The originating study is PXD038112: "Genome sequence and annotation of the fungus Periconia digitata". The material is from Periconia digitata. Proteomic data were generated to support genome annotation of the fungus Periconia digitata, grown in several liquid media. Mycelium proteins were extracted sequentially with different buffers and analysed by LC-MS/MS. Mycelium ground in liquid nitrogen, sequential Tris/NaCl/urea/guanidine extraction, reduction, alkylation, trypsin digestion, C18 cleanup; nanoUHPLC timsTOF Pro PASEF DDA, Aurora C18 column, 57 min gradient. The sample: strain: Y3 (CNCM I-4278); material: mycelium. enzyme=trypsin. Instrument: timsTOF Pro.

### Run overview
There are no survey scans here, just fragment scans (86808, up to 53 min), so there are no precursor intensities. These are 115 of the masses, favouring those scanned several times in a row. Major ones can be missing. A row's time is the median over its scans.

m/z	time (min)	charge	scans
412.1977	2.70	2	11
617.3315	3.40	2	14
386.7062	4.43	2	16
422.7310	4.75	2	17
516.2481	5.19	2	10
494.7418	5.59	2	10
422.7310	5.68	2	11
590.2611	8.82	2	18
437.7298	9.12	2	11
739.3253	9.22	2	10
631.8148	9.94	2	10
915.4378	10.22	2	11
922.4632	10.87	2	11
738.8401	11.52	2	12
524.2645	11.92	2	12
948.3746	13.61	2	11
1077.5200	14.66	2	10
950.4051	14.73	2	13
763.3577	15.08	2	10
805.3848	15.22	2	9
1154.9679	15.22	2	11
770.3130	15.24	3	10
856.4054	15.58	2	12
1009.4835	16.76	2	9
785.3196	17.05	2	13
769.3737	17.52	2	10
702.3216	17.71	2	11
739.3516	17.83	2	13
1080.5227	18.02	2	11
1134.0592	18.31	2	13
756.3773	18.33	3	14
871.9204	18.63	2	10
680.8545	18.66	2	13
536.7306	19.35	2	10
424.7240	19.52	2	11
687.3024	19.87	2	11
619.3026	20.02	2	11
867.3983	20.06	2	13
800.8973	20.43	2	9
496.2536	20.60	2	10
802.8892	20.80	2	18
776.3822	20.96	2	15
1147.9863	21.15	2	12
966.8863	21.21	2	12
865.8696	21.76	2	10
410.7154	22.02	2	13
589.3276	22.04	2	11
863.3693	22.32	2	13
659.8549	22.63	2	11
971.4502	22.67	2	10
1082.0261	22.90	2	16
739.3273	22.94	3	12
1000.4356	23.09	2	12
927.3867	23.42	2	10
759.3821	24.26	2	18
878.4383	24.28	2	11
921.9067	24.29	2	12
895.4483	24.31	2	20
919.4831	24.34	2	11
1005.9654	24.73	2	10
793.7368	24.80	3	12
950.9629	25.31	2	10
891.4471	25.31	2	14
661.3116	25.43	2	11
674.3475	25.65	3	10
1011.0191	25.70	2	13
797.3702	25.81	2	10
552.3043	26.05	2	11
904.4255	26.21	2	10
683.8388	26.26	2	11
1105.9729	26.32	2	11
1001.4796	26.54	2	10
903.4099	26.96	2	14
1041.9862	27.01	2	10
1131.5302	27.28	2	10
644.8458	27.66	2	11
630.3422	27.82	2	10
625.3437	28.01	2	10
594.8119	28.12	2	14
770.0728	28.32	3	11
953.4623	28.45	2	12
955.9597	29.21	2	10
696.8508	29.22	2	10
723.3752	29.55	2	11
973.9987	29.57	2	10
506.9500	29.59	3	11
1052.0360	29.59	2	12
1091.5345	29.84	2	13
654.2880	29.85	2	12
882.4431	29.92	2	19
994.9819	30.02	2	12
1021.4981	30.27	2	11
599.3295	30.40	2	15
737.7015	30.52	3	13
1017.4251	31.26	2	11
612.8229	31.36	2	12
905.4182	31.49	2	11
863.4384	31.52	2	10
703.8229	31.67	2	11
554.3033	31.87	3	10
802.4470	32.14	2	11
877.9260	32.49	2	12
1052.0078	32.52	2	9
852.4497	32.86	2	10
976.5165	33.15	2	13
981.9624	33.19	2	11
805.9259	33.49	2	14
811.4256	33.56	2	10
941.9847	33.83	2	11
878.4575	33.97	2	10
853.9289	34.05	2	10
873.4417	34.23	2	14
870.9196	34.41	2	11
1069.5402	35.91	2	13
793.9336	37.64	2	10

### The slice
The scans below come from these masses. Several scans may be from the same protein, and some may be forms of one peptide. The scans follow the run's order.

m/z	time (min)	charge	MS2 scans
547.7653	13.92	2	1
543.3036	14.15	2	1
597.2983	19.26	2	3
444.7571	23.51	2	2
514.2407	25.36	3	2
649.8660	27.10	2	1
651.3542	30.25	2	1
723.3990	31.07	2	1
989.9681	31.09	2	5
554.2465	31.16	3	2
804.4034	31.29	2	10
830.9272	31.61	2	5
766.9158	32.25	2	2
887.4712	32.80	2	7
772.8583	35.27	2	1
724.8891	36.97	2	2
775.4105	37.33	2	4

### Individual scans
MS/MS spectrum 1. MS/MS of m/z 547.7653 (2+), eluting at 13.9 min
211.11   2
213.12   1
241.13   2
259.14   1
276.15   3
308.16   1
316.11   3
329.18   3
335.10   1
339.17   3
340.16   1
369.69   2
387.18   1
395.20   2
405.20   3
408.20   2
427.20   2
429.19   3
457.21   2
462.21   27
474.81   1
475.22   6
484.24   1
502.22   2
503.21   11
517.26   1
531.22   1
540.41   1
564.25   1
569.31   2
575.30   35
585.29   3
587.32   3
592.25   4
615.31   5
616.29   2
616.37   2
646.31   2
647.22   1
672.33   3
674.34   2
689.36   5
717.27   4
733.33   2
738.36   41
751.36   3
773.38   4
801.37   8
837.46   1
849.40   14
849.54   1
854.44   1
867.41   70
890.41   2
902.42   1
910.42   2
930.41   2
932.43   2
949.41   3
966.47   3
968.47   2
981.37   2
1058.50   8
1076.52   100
Candidate: QVEYLGEEK (confident)
What each peak is:
211.11 b2-NH3
276.15 y2
329.18 a3
339.17 b3-H2O
369.69 y6^2
387.18 y3-H2O
405.20 y3
462.21 y4
475.22 y8-NH3^2
503.21 b4-NH3
575.30 y5
615.31 b5-H2O
616.29 b5-NH3
672.33 b6-H2O
738.36 y6
801.37 b7-H2O
849.40 y7-H2O
867.41 y7
930.41 b8-H2O
966.47 y8

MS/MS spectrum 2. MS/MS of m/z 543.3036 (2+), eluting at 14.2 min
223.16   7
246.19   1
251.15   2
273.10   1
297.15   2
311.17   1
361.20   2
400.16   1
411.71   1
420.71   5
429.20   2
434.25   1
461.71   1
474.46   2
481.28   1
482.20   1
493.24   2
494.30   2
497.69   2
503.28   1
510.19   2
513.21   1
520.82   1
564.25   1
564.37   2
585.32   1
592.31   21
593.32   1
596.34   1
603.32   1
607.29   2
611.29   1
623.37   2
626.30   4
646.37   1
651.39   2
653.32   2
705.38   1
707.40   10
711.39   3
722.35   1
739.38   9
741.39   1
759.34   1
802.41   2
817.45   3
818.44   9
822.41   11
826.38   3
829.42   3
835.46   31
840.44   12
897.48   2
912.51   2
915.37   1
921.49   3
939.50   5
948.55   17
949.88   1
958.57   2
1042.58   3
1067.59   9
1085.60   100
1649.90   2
Candidate: HIQGGVFTVK (confident)
What each peak is:
223.16 a2
246.19 y2
251.15 b2
361.20 b3-H2O
411.71 b8-H2O^2
420.71 b8^2
493.24 b5
494.30 y4
592.31 b6
707.40 y7
711.39 a7
722.35 b7-NH3
739.38 b7
817.45 y8-H2O
818.44 y8-NH3
822.41 b8-H2O
835.46 y8
840.44 b8
921.49 b9-H2O
939.50 b9
948.55 y9
1085.60 precursor

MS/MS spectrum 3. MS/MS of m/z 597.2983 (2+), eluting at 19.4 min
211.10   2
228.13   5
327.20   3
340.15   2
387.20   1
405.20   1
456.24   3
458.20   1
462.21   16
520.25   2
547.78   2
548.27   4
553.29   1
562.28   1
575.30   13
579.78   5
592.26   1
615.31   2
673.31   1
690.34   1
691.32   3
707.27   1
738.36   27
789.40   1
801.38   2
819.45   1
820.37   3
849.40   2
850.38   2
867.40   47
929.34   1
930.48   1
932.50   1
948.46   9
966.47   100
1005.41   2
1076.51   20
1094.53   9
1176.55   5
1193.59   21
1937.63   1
Compared with scan 1, the neutral mass is about 99.07 Da heavier. The peaks in common include scan 1's y3, y4, y5, y6, y7 and y8.
Candidate: VQVEYLGEEK (confident)
What each peak is:
211.10 b2-NH3
228.13 b2
327.20 b3
405.20 y3
456.24 b4
462.21 y4
547.78 y9^2
575.30 y5
738.36 y6
789.40 b7
849.40 y7-H2O
850.38 y7-NH3
867.40 y7
948.46 y8-H2O
966.47 y8
1076.51 y9-H2O
1094.53 y9

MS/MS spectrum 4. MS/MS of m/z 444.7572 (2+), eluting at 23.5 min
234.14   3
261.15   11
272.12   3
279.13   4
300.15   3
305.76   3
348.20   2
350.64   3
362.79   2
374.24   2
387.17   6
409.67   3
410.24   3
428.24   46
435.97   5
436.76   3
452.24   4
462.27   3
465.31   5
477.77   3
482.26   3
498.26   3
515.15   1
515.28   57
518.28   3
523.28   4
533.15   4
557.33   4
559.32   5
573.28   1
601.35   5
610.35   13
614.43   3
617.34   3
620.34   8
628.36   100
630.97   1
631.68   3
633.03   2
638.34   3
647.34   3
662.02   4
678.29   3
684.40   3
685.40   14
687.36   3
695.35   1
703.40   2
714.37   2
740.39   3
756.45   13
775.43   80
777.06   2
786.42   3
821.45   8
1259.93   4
Candidate: LKDASINK (likely)
What each peak is:
261.15 y2
374.24 y3
410.24 b4-H2O
428.24 b4
498.26 b5-NH3
515.28 b5
610.35 b6-H2O
628.36 b6
647.34 y6
775.43 y7

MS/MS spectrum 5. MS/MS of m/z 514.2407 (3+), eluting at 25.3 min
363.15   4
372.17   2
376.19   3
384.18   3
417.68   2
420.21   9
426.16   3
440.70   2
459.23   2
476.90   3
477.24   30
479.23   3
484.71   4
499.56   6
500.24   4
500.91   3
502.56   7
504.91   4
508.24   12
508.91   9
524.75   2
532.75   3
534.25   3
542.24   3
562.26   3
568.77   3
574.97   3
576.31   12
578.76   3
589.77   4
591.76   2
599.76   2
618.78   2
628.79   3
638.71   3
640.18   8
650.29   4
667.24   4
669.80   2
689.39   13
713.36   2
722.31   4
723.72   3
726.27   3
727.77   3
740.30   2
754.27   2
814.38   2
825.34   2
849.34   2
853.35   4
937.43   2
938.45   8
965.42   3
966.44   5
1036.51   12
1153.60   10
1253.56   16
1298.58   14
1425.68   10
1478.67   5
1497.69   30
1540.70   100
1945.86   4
Candidate: DKVDEIVLVGGSTR plus an iron(III) ion in place of three protons (+52.911 Da), site not determined (probable)
What each peak is:
420.21 y4
459.23 y5-H2O
477.24 y5
508.24 precursor-H2O^3
532.75 b9^2
576.31 y6
589.77 b11^2
599.76 y11^2
640.18 b5
689.39 y7
713.36 y13^2
965.42 b8
1425.68 y13
1540.70 precursor

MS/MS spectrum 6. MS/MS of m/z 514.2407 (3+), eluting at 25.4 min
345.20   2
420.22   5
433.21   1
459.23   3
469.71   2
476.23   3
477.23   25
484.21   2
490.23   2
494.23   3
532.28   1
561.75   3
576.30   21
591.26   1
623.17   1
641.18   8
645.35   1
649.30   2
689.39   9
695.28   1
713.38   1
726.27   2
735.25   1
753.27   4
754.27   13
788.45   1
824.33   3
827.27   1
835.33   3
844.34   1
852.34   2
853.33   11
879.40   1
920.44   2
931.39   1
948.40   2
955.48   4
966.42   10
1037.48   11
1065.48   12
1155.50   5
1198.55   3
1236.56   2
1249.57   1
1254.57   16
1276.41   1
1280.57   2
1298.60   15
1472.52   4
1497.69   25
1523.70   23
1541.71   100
The same precursor as scan 5 and at about the same time. A modification may sit on another residue here, which would move the fragments between the two sites. Recurring here: that scan's y4, y5, y6 and y7.
Candidate: DKVDEIVLVGGSTR plus an iron(III) ion in place of three protons (+52.911 Da), site not determined (probable)
What each peak is:
345.20 y7^2
420.22 y4
459.23 y5-H2O
477.23 y5
576.30 y6
591.26 y11-NH3^2
649.30 y12^2
689.39 y7
735.25 b6-H2O
753.27 b6
788.45 y8
824.33 a7
852.34 b7
948.40 b8-NH3
1065.48 y10-H2O
1198.55 y11
1280.57 y12-NH3

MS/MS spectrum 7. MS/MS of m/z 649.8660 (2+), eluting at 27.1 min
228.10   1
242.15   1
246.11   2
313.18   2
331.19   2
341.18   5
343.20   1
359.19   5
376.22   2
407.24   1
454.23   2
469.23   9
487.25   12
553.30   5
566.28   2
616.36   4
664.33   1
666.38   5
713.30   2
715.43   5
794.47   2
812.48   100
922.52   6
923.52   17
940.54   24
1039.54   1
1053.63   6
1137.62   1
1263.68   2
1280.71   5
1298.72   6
Candidate: SGTLQPVEQVLK (confident)
What each peak is:
228.10 b3-H2O
242.15 int(LQ)
246.11 b3
331.19 a4
341.18 b4-H2O
343.20 int(TLQ)
359.19 b4
454.23 int(QPVE)
469.23 b5-H2O
487.25 b5
553.30 int(PVEQV)
616.36 y5
666.38 int(PVEQVL)
715.43 y6
794.47 y7-H2O
812.48 y7
922.52 y8-H2O
923.52 y8-NH3
940.54 y8
1039.54 b10
1053.63 y9
1298.72 precursor

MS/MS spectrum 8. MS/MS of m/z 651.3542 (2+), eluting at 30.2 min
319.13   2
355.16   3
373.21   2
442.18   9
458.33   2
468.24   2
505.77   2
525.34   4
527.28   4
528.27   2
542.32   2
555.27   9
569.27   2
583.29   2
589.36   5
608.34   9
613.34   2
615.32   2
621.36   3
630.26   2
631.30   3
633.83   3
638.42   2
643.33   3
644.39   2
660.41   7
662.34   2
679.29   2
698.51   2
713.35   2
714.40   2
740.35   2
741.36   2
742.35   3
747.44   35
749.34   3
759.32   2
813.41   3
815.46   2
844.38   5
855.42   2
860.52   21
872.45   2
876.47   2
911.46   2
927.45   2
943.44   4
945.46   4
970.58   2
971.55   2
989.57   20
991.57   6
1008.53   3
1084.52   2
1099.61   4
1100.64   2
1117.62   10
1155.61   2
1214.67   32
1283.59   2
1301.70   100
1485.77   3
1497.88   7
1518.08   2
Candidate: SPQEISAMVLVK (confident)
What each peak is:
355.16 int(PQE)
442.18 b4
458.33 y4
468.24 int(PQEI)
527.28 a5
555.27 b5
589.36 y5
660.41 y6
713.35 b7
747.44 y7
844.38 b8
860.52 y8
943.44 b9
971.55 y9-H2O
989.57 y9
1099.61 y10-H2O
1117.62 y10
1155.61 b11
1214.67 y11
1301.70 precursor

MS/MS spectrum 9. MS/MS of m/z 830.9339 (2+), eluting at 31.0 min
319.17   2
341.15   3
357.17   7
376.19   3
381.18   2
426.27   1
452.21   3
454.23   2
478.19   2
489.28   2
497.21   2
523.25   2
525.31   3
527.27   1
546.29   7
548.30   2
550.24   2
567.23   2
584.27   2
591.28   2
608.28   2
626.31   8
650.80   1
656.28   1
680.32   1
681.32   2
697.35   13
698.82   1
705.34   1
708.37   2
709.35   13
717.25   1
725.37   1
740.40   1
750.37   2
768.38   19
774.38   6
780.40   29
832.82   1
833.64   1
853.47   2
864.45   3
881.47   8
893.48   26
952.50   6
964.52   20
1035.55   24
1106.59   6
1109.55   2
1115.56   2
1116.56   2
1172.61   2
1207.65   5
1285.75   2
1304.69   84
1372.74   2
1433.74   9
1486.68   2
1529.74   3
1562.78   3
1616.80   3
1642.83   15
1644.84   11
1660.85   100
Candidate: INEPTAAAIAYGLGSGR (confident)
What each peak is:
319.17 y3
357.17 b3
376.19 y4
454.23 b4
489.28 y5
546.29 y6
626.31 b6
680.32 b7-NH3
697.35 b7
708.37 y15-H2O^2
709.35 y7
750.37 b8-H2O
768.38 b8
774.38 y16^2
780.40 y8
864.45 b9-NH3
881.47 b9
893.48 y9
952.50 b10
964.52 y10
1035.55 y11
1106.59 y12
1115.56 b11
1116.56 b11 13C
1172.61 b12
1207.65 y13
1304.69 y14
1433.74 y15
1529.74 y16-H2O
1660.85 precursor

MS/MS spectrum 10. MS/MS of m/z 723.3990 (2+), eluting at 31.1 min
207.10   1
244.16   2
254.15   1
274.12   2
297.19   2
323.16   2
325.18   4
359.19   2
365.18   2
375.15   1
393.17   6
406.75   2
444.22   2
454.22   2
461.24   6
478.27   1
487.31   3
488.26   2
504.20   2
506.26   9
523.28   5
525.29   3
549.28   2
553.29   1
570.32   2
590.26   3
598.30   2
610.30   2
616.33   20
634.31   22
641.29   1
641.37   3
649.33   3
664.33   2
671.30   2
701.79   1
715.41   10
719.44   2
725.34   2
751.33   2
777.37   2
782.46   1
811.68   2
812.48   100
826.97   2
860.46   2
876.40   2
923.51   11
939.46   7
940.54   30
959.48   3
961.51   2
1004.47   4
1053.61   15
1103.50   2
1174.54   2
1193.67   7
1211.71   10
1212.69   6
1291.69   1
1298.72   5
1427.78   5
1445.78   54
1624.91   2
Against scan 7, this peptide measures about 147.07 Da heavier. The peaks in common include that scan's y7, y8 and y9. Shifted by that mass: that scan's b3 to 393.17 (b4 here), b4 to 506.26 (b5 here), b5 to 634.31 (b6 here).
Candidate: FSGTLQPVEQVLK (confident)
What each peak is:
274.12 b3-H2O
359.19 int(SGTL)
365.18 a4
393.17 b4
406.75 y7^2
488.26 b5-H2O
506.26 b5
553.29 int(PVEQV)
634.31 b6
641.37 y12-NH3^2
812.48 y7
923.51 y8-NH3
940.54 y8
959.48 b9
1053.61 y9
1193.67 y11-H2O
1211.71 y11
1298.72 y12

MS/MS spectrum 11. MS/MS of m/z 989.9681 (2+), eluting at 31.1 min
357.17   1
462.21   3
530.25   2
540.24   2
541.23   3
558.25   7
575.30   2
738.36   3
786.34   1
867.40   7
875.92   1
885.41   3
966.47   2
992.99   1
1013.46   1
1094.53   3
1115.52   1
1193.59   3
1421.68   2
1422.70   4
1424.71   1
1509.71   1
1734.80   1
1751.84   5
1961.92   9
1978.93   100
Compared with scan 3, the neutral mass is about 785.34 Da heavier. The peaks in common include scan 3's y4, y5, y6, y7, y8 and y9. Moved by the same mass: scan 3's b2 to 1013.46 (b10 here).
Candidate: IDQGGSPMVQVEYLGEEK (confident)
What each peak is:
357.17 b3
462.21 y4
530.25 a6
540.24 b6-H2O
541.23 b6-NH3
558.25 b6
575.30 y5
738.36 y6
786.34 b8
867.40 y7
875.92 y16^2
885.41 b9
966.47 y8
1013.46 b10
1094.53 y9
1193.59 y10
1421.68 y12
1978.93 precursor

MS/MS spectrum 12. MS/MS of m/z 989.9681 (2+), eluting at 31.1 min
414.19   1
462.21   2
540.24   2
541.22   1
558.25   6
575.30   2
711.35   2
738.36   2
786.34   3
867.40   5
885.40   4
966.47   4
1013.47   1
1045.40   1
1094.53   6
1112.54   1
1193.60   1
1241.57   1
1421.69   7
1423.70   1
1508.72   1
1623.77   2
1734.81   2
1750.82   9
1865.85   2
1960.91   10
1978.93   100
Same precursor as scan 11 and at about the same time. The peaks in common include scan 11's y4, y5, y6, y7, y8, y9, y10 and y12.
Candidate: IDQGGSPMVQVEYLGEEK (confident)
What each peak is:
414.19 b4
462.21 y4
540.24 b6-H2O
541.22 b6-NH3
558.25 b6
575.30 y5
711.35 y12^2
738.36 y6
786.34 b8
867.40 y7
885.40 b9
966.47 y8
1013.47 b10
1094.53 y9
1112.54 b11
1193.60 y10
1241.57 b12
1421.69 y12
1508.72 y13
1750.82 y16
1865.85 y17
1978.93 precursor

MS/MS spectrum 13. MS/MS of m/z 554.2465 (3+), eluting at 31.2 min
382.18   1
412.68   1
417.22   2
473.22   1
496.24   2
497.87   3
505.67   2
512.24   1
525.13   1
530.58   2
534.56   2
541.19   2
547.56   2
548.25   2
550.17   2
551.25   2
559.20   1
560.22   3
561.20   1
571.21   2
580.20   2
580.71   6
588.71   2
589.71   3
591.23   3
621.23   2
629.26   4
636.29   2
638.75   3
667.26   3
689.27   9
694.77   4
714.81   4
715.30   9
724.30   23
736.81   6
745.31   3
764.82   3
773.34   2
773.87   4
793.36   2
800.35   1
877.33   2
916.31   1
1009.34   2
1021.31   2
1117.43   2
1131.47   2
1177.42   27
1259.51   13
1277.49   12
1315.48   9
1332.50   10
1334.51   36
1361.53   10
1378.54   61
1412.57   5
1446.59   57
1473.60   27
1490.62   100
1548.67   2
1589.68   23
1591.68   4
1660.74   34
Candidate: AVITVPAYFNDNQR with an iron(III) ion in place of three protons (+52.911 Da); the site is not settled (probable)
What each peak is:
417.22 y3
548.25 precursor-H2O^3
580.71 y9-NH3^2
638.75 y10^2
689.27 y11^2
736.81 y12-H2O^2
1009.34 y7
1177.42 y9
1473.60 y12-NH3
1490.62 y12
1589.68 y13

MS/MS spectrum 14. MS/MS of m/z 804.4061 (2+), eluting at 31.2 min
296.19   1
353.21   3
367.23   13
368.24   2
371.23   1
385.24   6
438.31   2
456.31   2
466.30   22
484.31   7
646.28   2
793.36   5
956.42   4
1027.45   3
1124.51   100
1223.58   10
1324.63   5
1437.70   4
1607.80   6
Compared with scan 13, this peptide measures about 52.92 Da lighter. Shifted by that mass: scan 13's y7 to 956.42, y9 to 1124.51, y12 to 1437.70.
Candidate: AVITVPAYFNDNQR (confident)
What each peak is:
367.23 b4-H2O
385.24 b4
456.31 a5
466.30 b5-H2O
484.31 b5
646.28 y5
793.36 y6
956.42 y7
1027.45 y8
1124.51 y9
1223.58 y10
1324.63 y11
1437.70 y12
1607.80 precursor

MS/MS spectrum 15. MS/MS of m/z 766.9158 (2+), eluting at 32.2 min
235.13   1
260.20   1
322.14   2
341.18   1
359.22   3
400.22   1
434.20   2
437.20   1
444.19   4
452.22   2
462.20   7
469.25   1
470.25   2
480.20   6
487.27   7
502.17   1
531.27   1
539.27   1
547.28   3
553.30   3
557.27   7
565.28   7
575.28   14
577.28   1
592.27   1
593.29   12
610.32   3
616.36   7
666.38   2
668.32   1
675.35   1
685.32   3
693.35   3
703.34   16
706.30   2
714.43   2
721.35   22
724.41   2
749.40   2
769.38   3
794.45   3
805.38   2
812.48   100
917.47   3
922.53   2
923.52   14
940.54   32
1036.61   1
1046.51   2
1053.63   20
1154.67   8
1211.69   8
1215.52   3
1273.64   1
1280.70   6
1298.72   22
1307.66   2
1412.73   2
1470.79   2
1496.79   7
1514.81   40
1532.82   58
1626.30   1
Against scan 10, this peptide measures about 87.03 Da heavier. Shared peaks include that scan's y7, y8, y9, y11 and y12. Shifted by that mass: scan 10's b4 to 480.20 (b5 here), b5 to 593.29 (b6 here), b6 to 721.35 (b7 here), b9 to 1046.51 (b10 here).
Candidate: SFSGTLQPVEQVLK (confident)
What each peak is:
322.14 b3
400.22 int(GTLQ)
462.20 b5-H2O
480.20 b5
553.30 int(PVEQV)
575.28 b6-H2O
593.29 b6
616.36 y5
666.38 int(PVEQVL)
693.35 a7
703.34 b7-H2O
721.35 b7
812.48 y7
917.47 b9
922.53 y8-H2O
923.52 y8-NH3
940.54 y8
1036.61 y9-NH3
1046.51 b10
1053.63 y9
1154.67 y10
1211.69 y11
1273.64 b12
1280.70 y12-H2O
1298.72 y12
1532.82 precursor

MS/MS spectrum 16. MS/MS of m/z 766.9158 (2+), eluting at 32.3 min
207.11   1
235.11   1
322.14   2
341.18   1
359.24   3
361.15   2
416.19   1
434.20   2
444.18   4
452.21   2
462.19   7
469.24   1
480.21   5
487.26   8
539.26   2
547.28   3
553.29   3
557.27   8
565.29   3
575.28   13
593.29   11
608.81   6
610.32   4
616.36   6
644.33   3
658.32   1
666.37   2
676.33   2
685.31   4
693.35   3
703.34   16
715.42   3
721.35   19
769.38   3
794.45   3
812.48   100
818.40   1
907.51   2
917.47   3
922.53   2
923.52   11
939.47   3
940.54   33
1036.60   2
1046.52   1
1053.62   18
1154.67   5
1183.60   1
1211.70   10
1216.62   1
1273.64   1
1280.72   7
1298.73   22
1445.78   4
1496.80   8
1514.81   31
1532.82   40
Same precursor as scan 15 and at about the same time. Recurring here: scan 15's b12, y5, y7, y8, y9, y10, y11 and y12.
Candidate: SFSGTLQPVEQVLK (confident)
What each peak is:
207.11 a2
235.11 b2
322.14 b3
361.15 b4-H2O
452.21 a5
462.19 b5-H2O
480.21 b5
553.29 int(PVEQV)
565.29 a6
575.28 b6-H2O
593.29 b6
616.36 y5
693.35 a7
703.34 b7-H2O
715.42 y6
721.35 b7
812.48 y7
818.40 b8
917.47 b9
922.53 y8-H2O
923.52 y8-NH3
940.54 y8
1036.60 y9-NH3
1046.52 b10
1053.62 y9
1154.67 y10
1211.70 y11
1273.64 b12
1280.72 y12-H2O
1298.73 y12
1445.78 y13
1532.82 precursor

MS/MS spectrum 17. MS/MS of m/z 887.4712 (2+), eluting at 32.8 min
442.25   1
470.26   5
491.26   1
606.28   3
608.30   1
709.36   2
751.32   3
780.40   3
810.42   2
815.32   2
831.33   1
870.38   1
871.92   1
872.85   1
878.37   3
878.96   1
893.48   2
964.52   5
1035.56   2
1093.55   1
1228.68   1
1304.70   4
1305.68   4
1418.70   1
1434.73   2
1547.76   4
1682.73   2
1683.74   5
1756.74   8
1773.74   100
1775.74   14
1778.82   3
Relative to scan 9, the neutral mass is about 113.07 Da heavier. The peaks in common include that scan's y7, y8, y9, y10, y11 and y14. Moved by the same mass: scan 9's b3 to 470.26 (b4 here), b7 to 810.42 (b8 here).
Candidate: IINEPTAAAIAYGLGSGR (probable)
What each peak is:
470.26 b4
709.36 y7
780.40 y8
810.42 b8
878.96 precursor-NH3^2
893.48 y9
964.52 y10
1035.56 y11
1228.68 b12
1304.70 y14
1547.76 y16

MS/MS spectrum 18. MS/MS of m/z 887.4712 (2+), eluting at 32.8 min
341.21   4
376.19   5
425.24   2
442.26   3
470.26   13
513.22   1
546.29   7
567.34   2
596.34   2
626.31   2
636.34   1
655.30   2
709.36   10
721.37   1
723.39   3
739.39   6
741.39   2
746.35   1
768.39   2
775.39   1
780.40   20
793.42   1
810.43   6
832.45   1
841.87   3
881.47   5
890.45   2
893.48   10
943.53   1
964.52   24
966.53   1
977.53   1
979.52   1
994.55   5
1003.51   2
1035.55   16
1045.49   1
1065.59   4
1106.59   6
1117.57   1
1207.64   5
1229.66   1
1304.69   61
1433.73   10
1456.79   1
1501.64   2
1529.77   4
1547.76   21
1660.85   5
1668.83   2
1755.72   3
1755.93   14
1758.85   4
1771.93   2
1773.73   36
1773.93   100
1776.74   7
Same precursor as scan 17 and at about the same time. Recurring here: that scan's b8, y7, y8, y9, y10, y11, y14 and y16.
Candidate: IINEPTAAAIAYGLGSGR (confident)
What each peak is:
341.21 b3
376.19 y4
470.26 b4
546.29 y6
709.36 y7
739.39 b7
780.40 y8
810.43 b8
881.47 b9
893.48 y9
964.52 y10
977.53 b10-NH3
994.55 b10
1035.55 y11
1065.59 b11
1106.59 y12
1207.64 y13
1304.69 y14
1433.73 y15
1529.77 y16-H2O
1547.76 y16
1660.85 y17
1773.93 precursor

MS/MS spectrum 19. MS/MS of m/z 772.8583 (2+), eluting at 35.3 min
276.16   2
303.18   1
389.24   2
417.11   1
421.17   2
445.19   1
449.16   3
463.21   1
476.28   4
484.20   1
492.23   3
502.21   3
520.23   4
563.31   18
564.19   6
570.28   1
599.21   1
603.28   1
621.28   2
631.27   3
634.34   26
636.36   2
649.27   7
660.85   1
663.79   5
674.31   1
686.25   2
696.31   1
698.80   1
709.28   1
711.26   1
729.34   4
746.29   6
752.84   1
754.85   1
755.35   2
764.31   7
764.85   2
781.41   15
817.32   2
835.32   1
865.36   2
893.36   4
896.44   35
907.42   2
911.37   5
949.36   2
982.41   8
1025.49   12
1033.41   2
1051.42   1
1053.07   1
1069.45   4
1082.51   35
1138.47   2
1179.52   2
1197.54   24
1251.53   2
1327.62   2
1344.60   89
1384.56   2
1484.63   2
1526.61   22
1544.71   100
Candidate: SLFDGEDFASSITR (confident)
What each peak is:
276.16 y2
389.24 y3
449.16 int(FDGE)
463.21 b4
476.28 y4
520.23 b5
563.31 y5
621.28 a6
631.27 b6-H2O
634.34 y6
649.27 b6
663.79 y12-H2O^2
729.34 y13^2
746.29 b7-H2O
764.31 b7
781.41 y7
893.36 b8-H2O
896.44 y8
911.37 b8
982.41 b9
1025.49 y9
1051.42 b10-H2O
1069.45 b10
1082.51 y10
1138.47 b11-H2O
1179.52 y11-H2O
1197.54 y11
1251.53 b12-H2O
1344.60 y12
1544.71 precursor

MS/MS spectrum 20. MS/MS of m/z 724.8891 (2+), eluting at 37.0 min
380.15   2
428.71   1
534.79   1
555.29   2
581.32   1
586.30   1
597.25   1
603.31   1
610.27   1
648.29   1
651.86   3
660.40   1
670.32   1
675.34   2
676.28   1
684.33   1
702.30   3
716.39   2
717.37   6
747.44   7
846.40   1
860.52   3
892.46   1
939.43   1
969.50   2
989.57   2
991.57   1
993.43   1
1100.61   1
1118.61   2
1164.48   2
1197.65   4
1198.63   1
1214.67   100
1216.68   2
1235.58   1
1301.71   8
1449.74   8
Compared with scan 8, the neutral mass is about 147.07 Da heavier. Recurring here: that scan's y6, y7, y8, y9 and y11.
Candidate: FSPQEISAMVLVK (confident)
What each peak is:
660.40 y6
684.33 b6-H2O
747.44 y7
860.52 y8
989.57 y9
1100.61 y10-NH3
1197.65 y11-NH3
1214.67 y11
1301.71 y12

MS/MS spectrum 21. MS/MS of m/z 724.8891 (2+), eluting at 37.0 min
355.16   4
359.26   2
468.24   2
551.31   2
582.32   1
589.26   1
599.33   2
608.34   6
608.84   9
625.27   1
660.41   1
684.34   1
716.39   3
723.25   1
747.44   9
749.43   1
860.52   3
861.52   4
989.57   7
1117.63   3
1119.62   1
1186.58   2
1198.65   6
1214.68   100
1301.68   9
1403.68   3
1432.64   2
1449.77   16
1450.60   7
Same precursor as scan 20 and at about the same time. Shared peaks include that scan's y6, y7, y8, y9 and y11.
Candidate: FSPQEISAMVLVK (confident)
What each peak is:
359.26 y3
468.24 int(PQEI)
589.26 b5
599.33 y11-NH3^2
660.41 y6
684.34 b6-H2O
716.39 precursor-NH3^2
747.44 y7
860.52 y8
989.57 y9
1117.63 y10
1186.58 b11-NH3
1214.68 y11

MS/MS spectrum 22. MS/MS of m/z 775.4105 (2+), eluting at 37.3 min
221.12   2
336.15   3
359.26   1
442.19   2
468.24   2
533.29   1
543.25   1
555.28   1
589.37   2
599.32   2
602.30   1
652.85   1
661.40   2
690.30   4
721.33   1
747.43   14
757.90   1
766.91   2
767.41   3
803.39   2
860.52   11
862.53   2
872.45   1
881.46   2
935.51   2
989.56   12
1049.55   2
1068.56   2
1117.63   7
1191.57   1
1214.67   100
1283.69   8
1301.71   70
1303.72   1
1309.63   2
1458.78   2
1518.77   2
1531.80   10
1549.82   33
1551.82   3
Against scan 20, this peptide measures about 101.04 Da heavier. Recurring here: that scan's y7, y8, y9, y11 and y12.
Candidate: TFSPQEISAMVLVK (confident)
What each peak is:
221.12 a2
336.15 b3
359.26 y3
442.19 int(SPQE)
468.24 int(PQEI)
543.25 b5-H2O
589.37 y5
599.32 y11-NH3^2
690.30 b6
747.43 y7
766.91 precursor-NH3^2
767.41 precursor-NH3^2 13C
803.39 b7
860.52 y8
989.56 y9
1117.63 y10
1191.57 b11
1214.67 y11
1283.69 y12-H2O
1301.71 y12
1549.82 precursor

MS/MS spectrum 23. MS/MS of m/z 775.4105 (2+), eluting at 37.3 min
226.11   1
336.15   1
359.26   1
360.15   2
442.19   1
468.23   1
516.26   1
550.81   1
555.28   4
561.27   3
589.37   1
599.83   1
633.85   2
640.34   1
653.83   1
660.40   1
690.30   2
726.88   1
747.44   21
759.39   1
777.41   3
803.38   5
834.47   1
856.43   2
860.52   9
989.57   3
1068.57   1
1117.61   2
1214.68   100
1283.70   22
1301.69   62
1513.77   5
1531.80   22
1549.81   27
Same precursor as scan 22 and at about the same time. Shared peaks include scan 22's y3, y5, y7, y8, y9, y10, y11 and y12.
Candidate: TFSPQEISAMVLVK (confident)
What each peak is:
336.15 b3
359.26 y3
442.19 int(SPQE)
550.81 y10-NH3^2
561.27 b5
589.37 y5
660.40 y6
690.30 b6
747.44 y7
803.38 b7
860.52 y8
989.57 y9
1117.61 y10
1214.68 y11
1283.70 y12-H2O
1301.69 y12
1549.81 precursor

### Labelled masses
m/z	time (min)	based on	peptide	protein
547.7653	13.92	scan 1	QVEYLGEEK	non-chaperonin molecular chaperone ATPase (A0A9W4U319)
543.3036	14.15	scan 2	HIQGGVFTVK	non-chaperonin molecular chaperone ATPase (A0A9W4U319)
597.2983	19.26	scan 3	VQVEYLGEEK	non-chaperonin molecular chaperone ATPase (A0A9W4U319)
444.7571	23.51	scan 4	LKDASINK (uncertain)	non-chaperonin molecular chaperone ATPase (A0A9W4U319), if the peptide is right
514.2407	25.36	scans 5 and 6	DKVDEIVLVGGSTR + an iron(III) ion in place of three protons (+52.911 Da) (site open)	non-chaperonin molecular chaperone ATPase (A0A9W4U319)
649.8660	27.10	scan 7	SGTLQPVEQVLK	non-chaperonin molecular chaperone ATPase (A0A9W4U319)
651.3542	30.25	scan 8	SPQEISAMVLVK	non-chaperonin molecular chaperone ATPase (A0A9W4U319)
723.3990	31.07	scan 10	FSGTLQPVEQVLK	non-chaperonin molecular chaperone ATPase (A0A9W4U319)
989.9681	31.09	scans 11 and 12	IDQGGSPMVQVEYLGEEK	non-chaperonin molecular chaperone ATPase (A0A9W4U319)
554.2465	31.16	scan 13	AVITVPAYFNDNQR and an iron(III) ion in place of three protons (+52.911 Da), position not fixed by the fragments	non-chaperonin molecular chaperone ATPase (A0A9W4U319)
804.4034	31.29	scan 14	AVITVPAYFNDNQR	non-chaperonin molecular chaperone ATPase (A0A9W4U319)
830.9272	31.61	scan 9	INEPTAAAIAYGLGSGR	non-chaperonin molecular chaperone ATPase (A0A9W4U319)
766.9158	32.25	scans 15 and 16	SFSGTLQPVEQVLK	non-chaperonin molecular chaperone ATPase (A0A9W4U319)
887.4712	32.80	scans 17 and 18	IINEPTAAAIAYGLGSGR	non-chaperonin molecular chaperone ATPase (A0A9W4U319)
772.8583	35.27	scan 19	SLFDGEDFASSITR	non-chaperonin molecular chaperone ATPase (A0A9W4U319)
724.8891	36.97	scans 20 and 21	FSPQEISAMVLVK	non-chaperonin molecular chaperone ATPase (A0A9W4U319)
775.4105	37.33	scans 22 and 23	TFSPQEISAMVLVK	non-chaperonin molecular chaperone ATPase (A0A9W4U319)

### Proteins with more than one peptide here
- Scans 1, 2, 3, 5, 6, 7, 8, 9, 10, 11, 12, 13, 14, 15, 16, 17, 18, 19, 20, 21, 22 and 23: 15 peptides of non-chaperonin molecular chaperone ATPase (PDIGIT_LOCUS2044, A0A9W4U319). These scans cover residues 98-129, 145-158, 175-192, 215-224, 290-303, 313-326 and 333-346 of its 614 residues. Scan 4 may belong here too.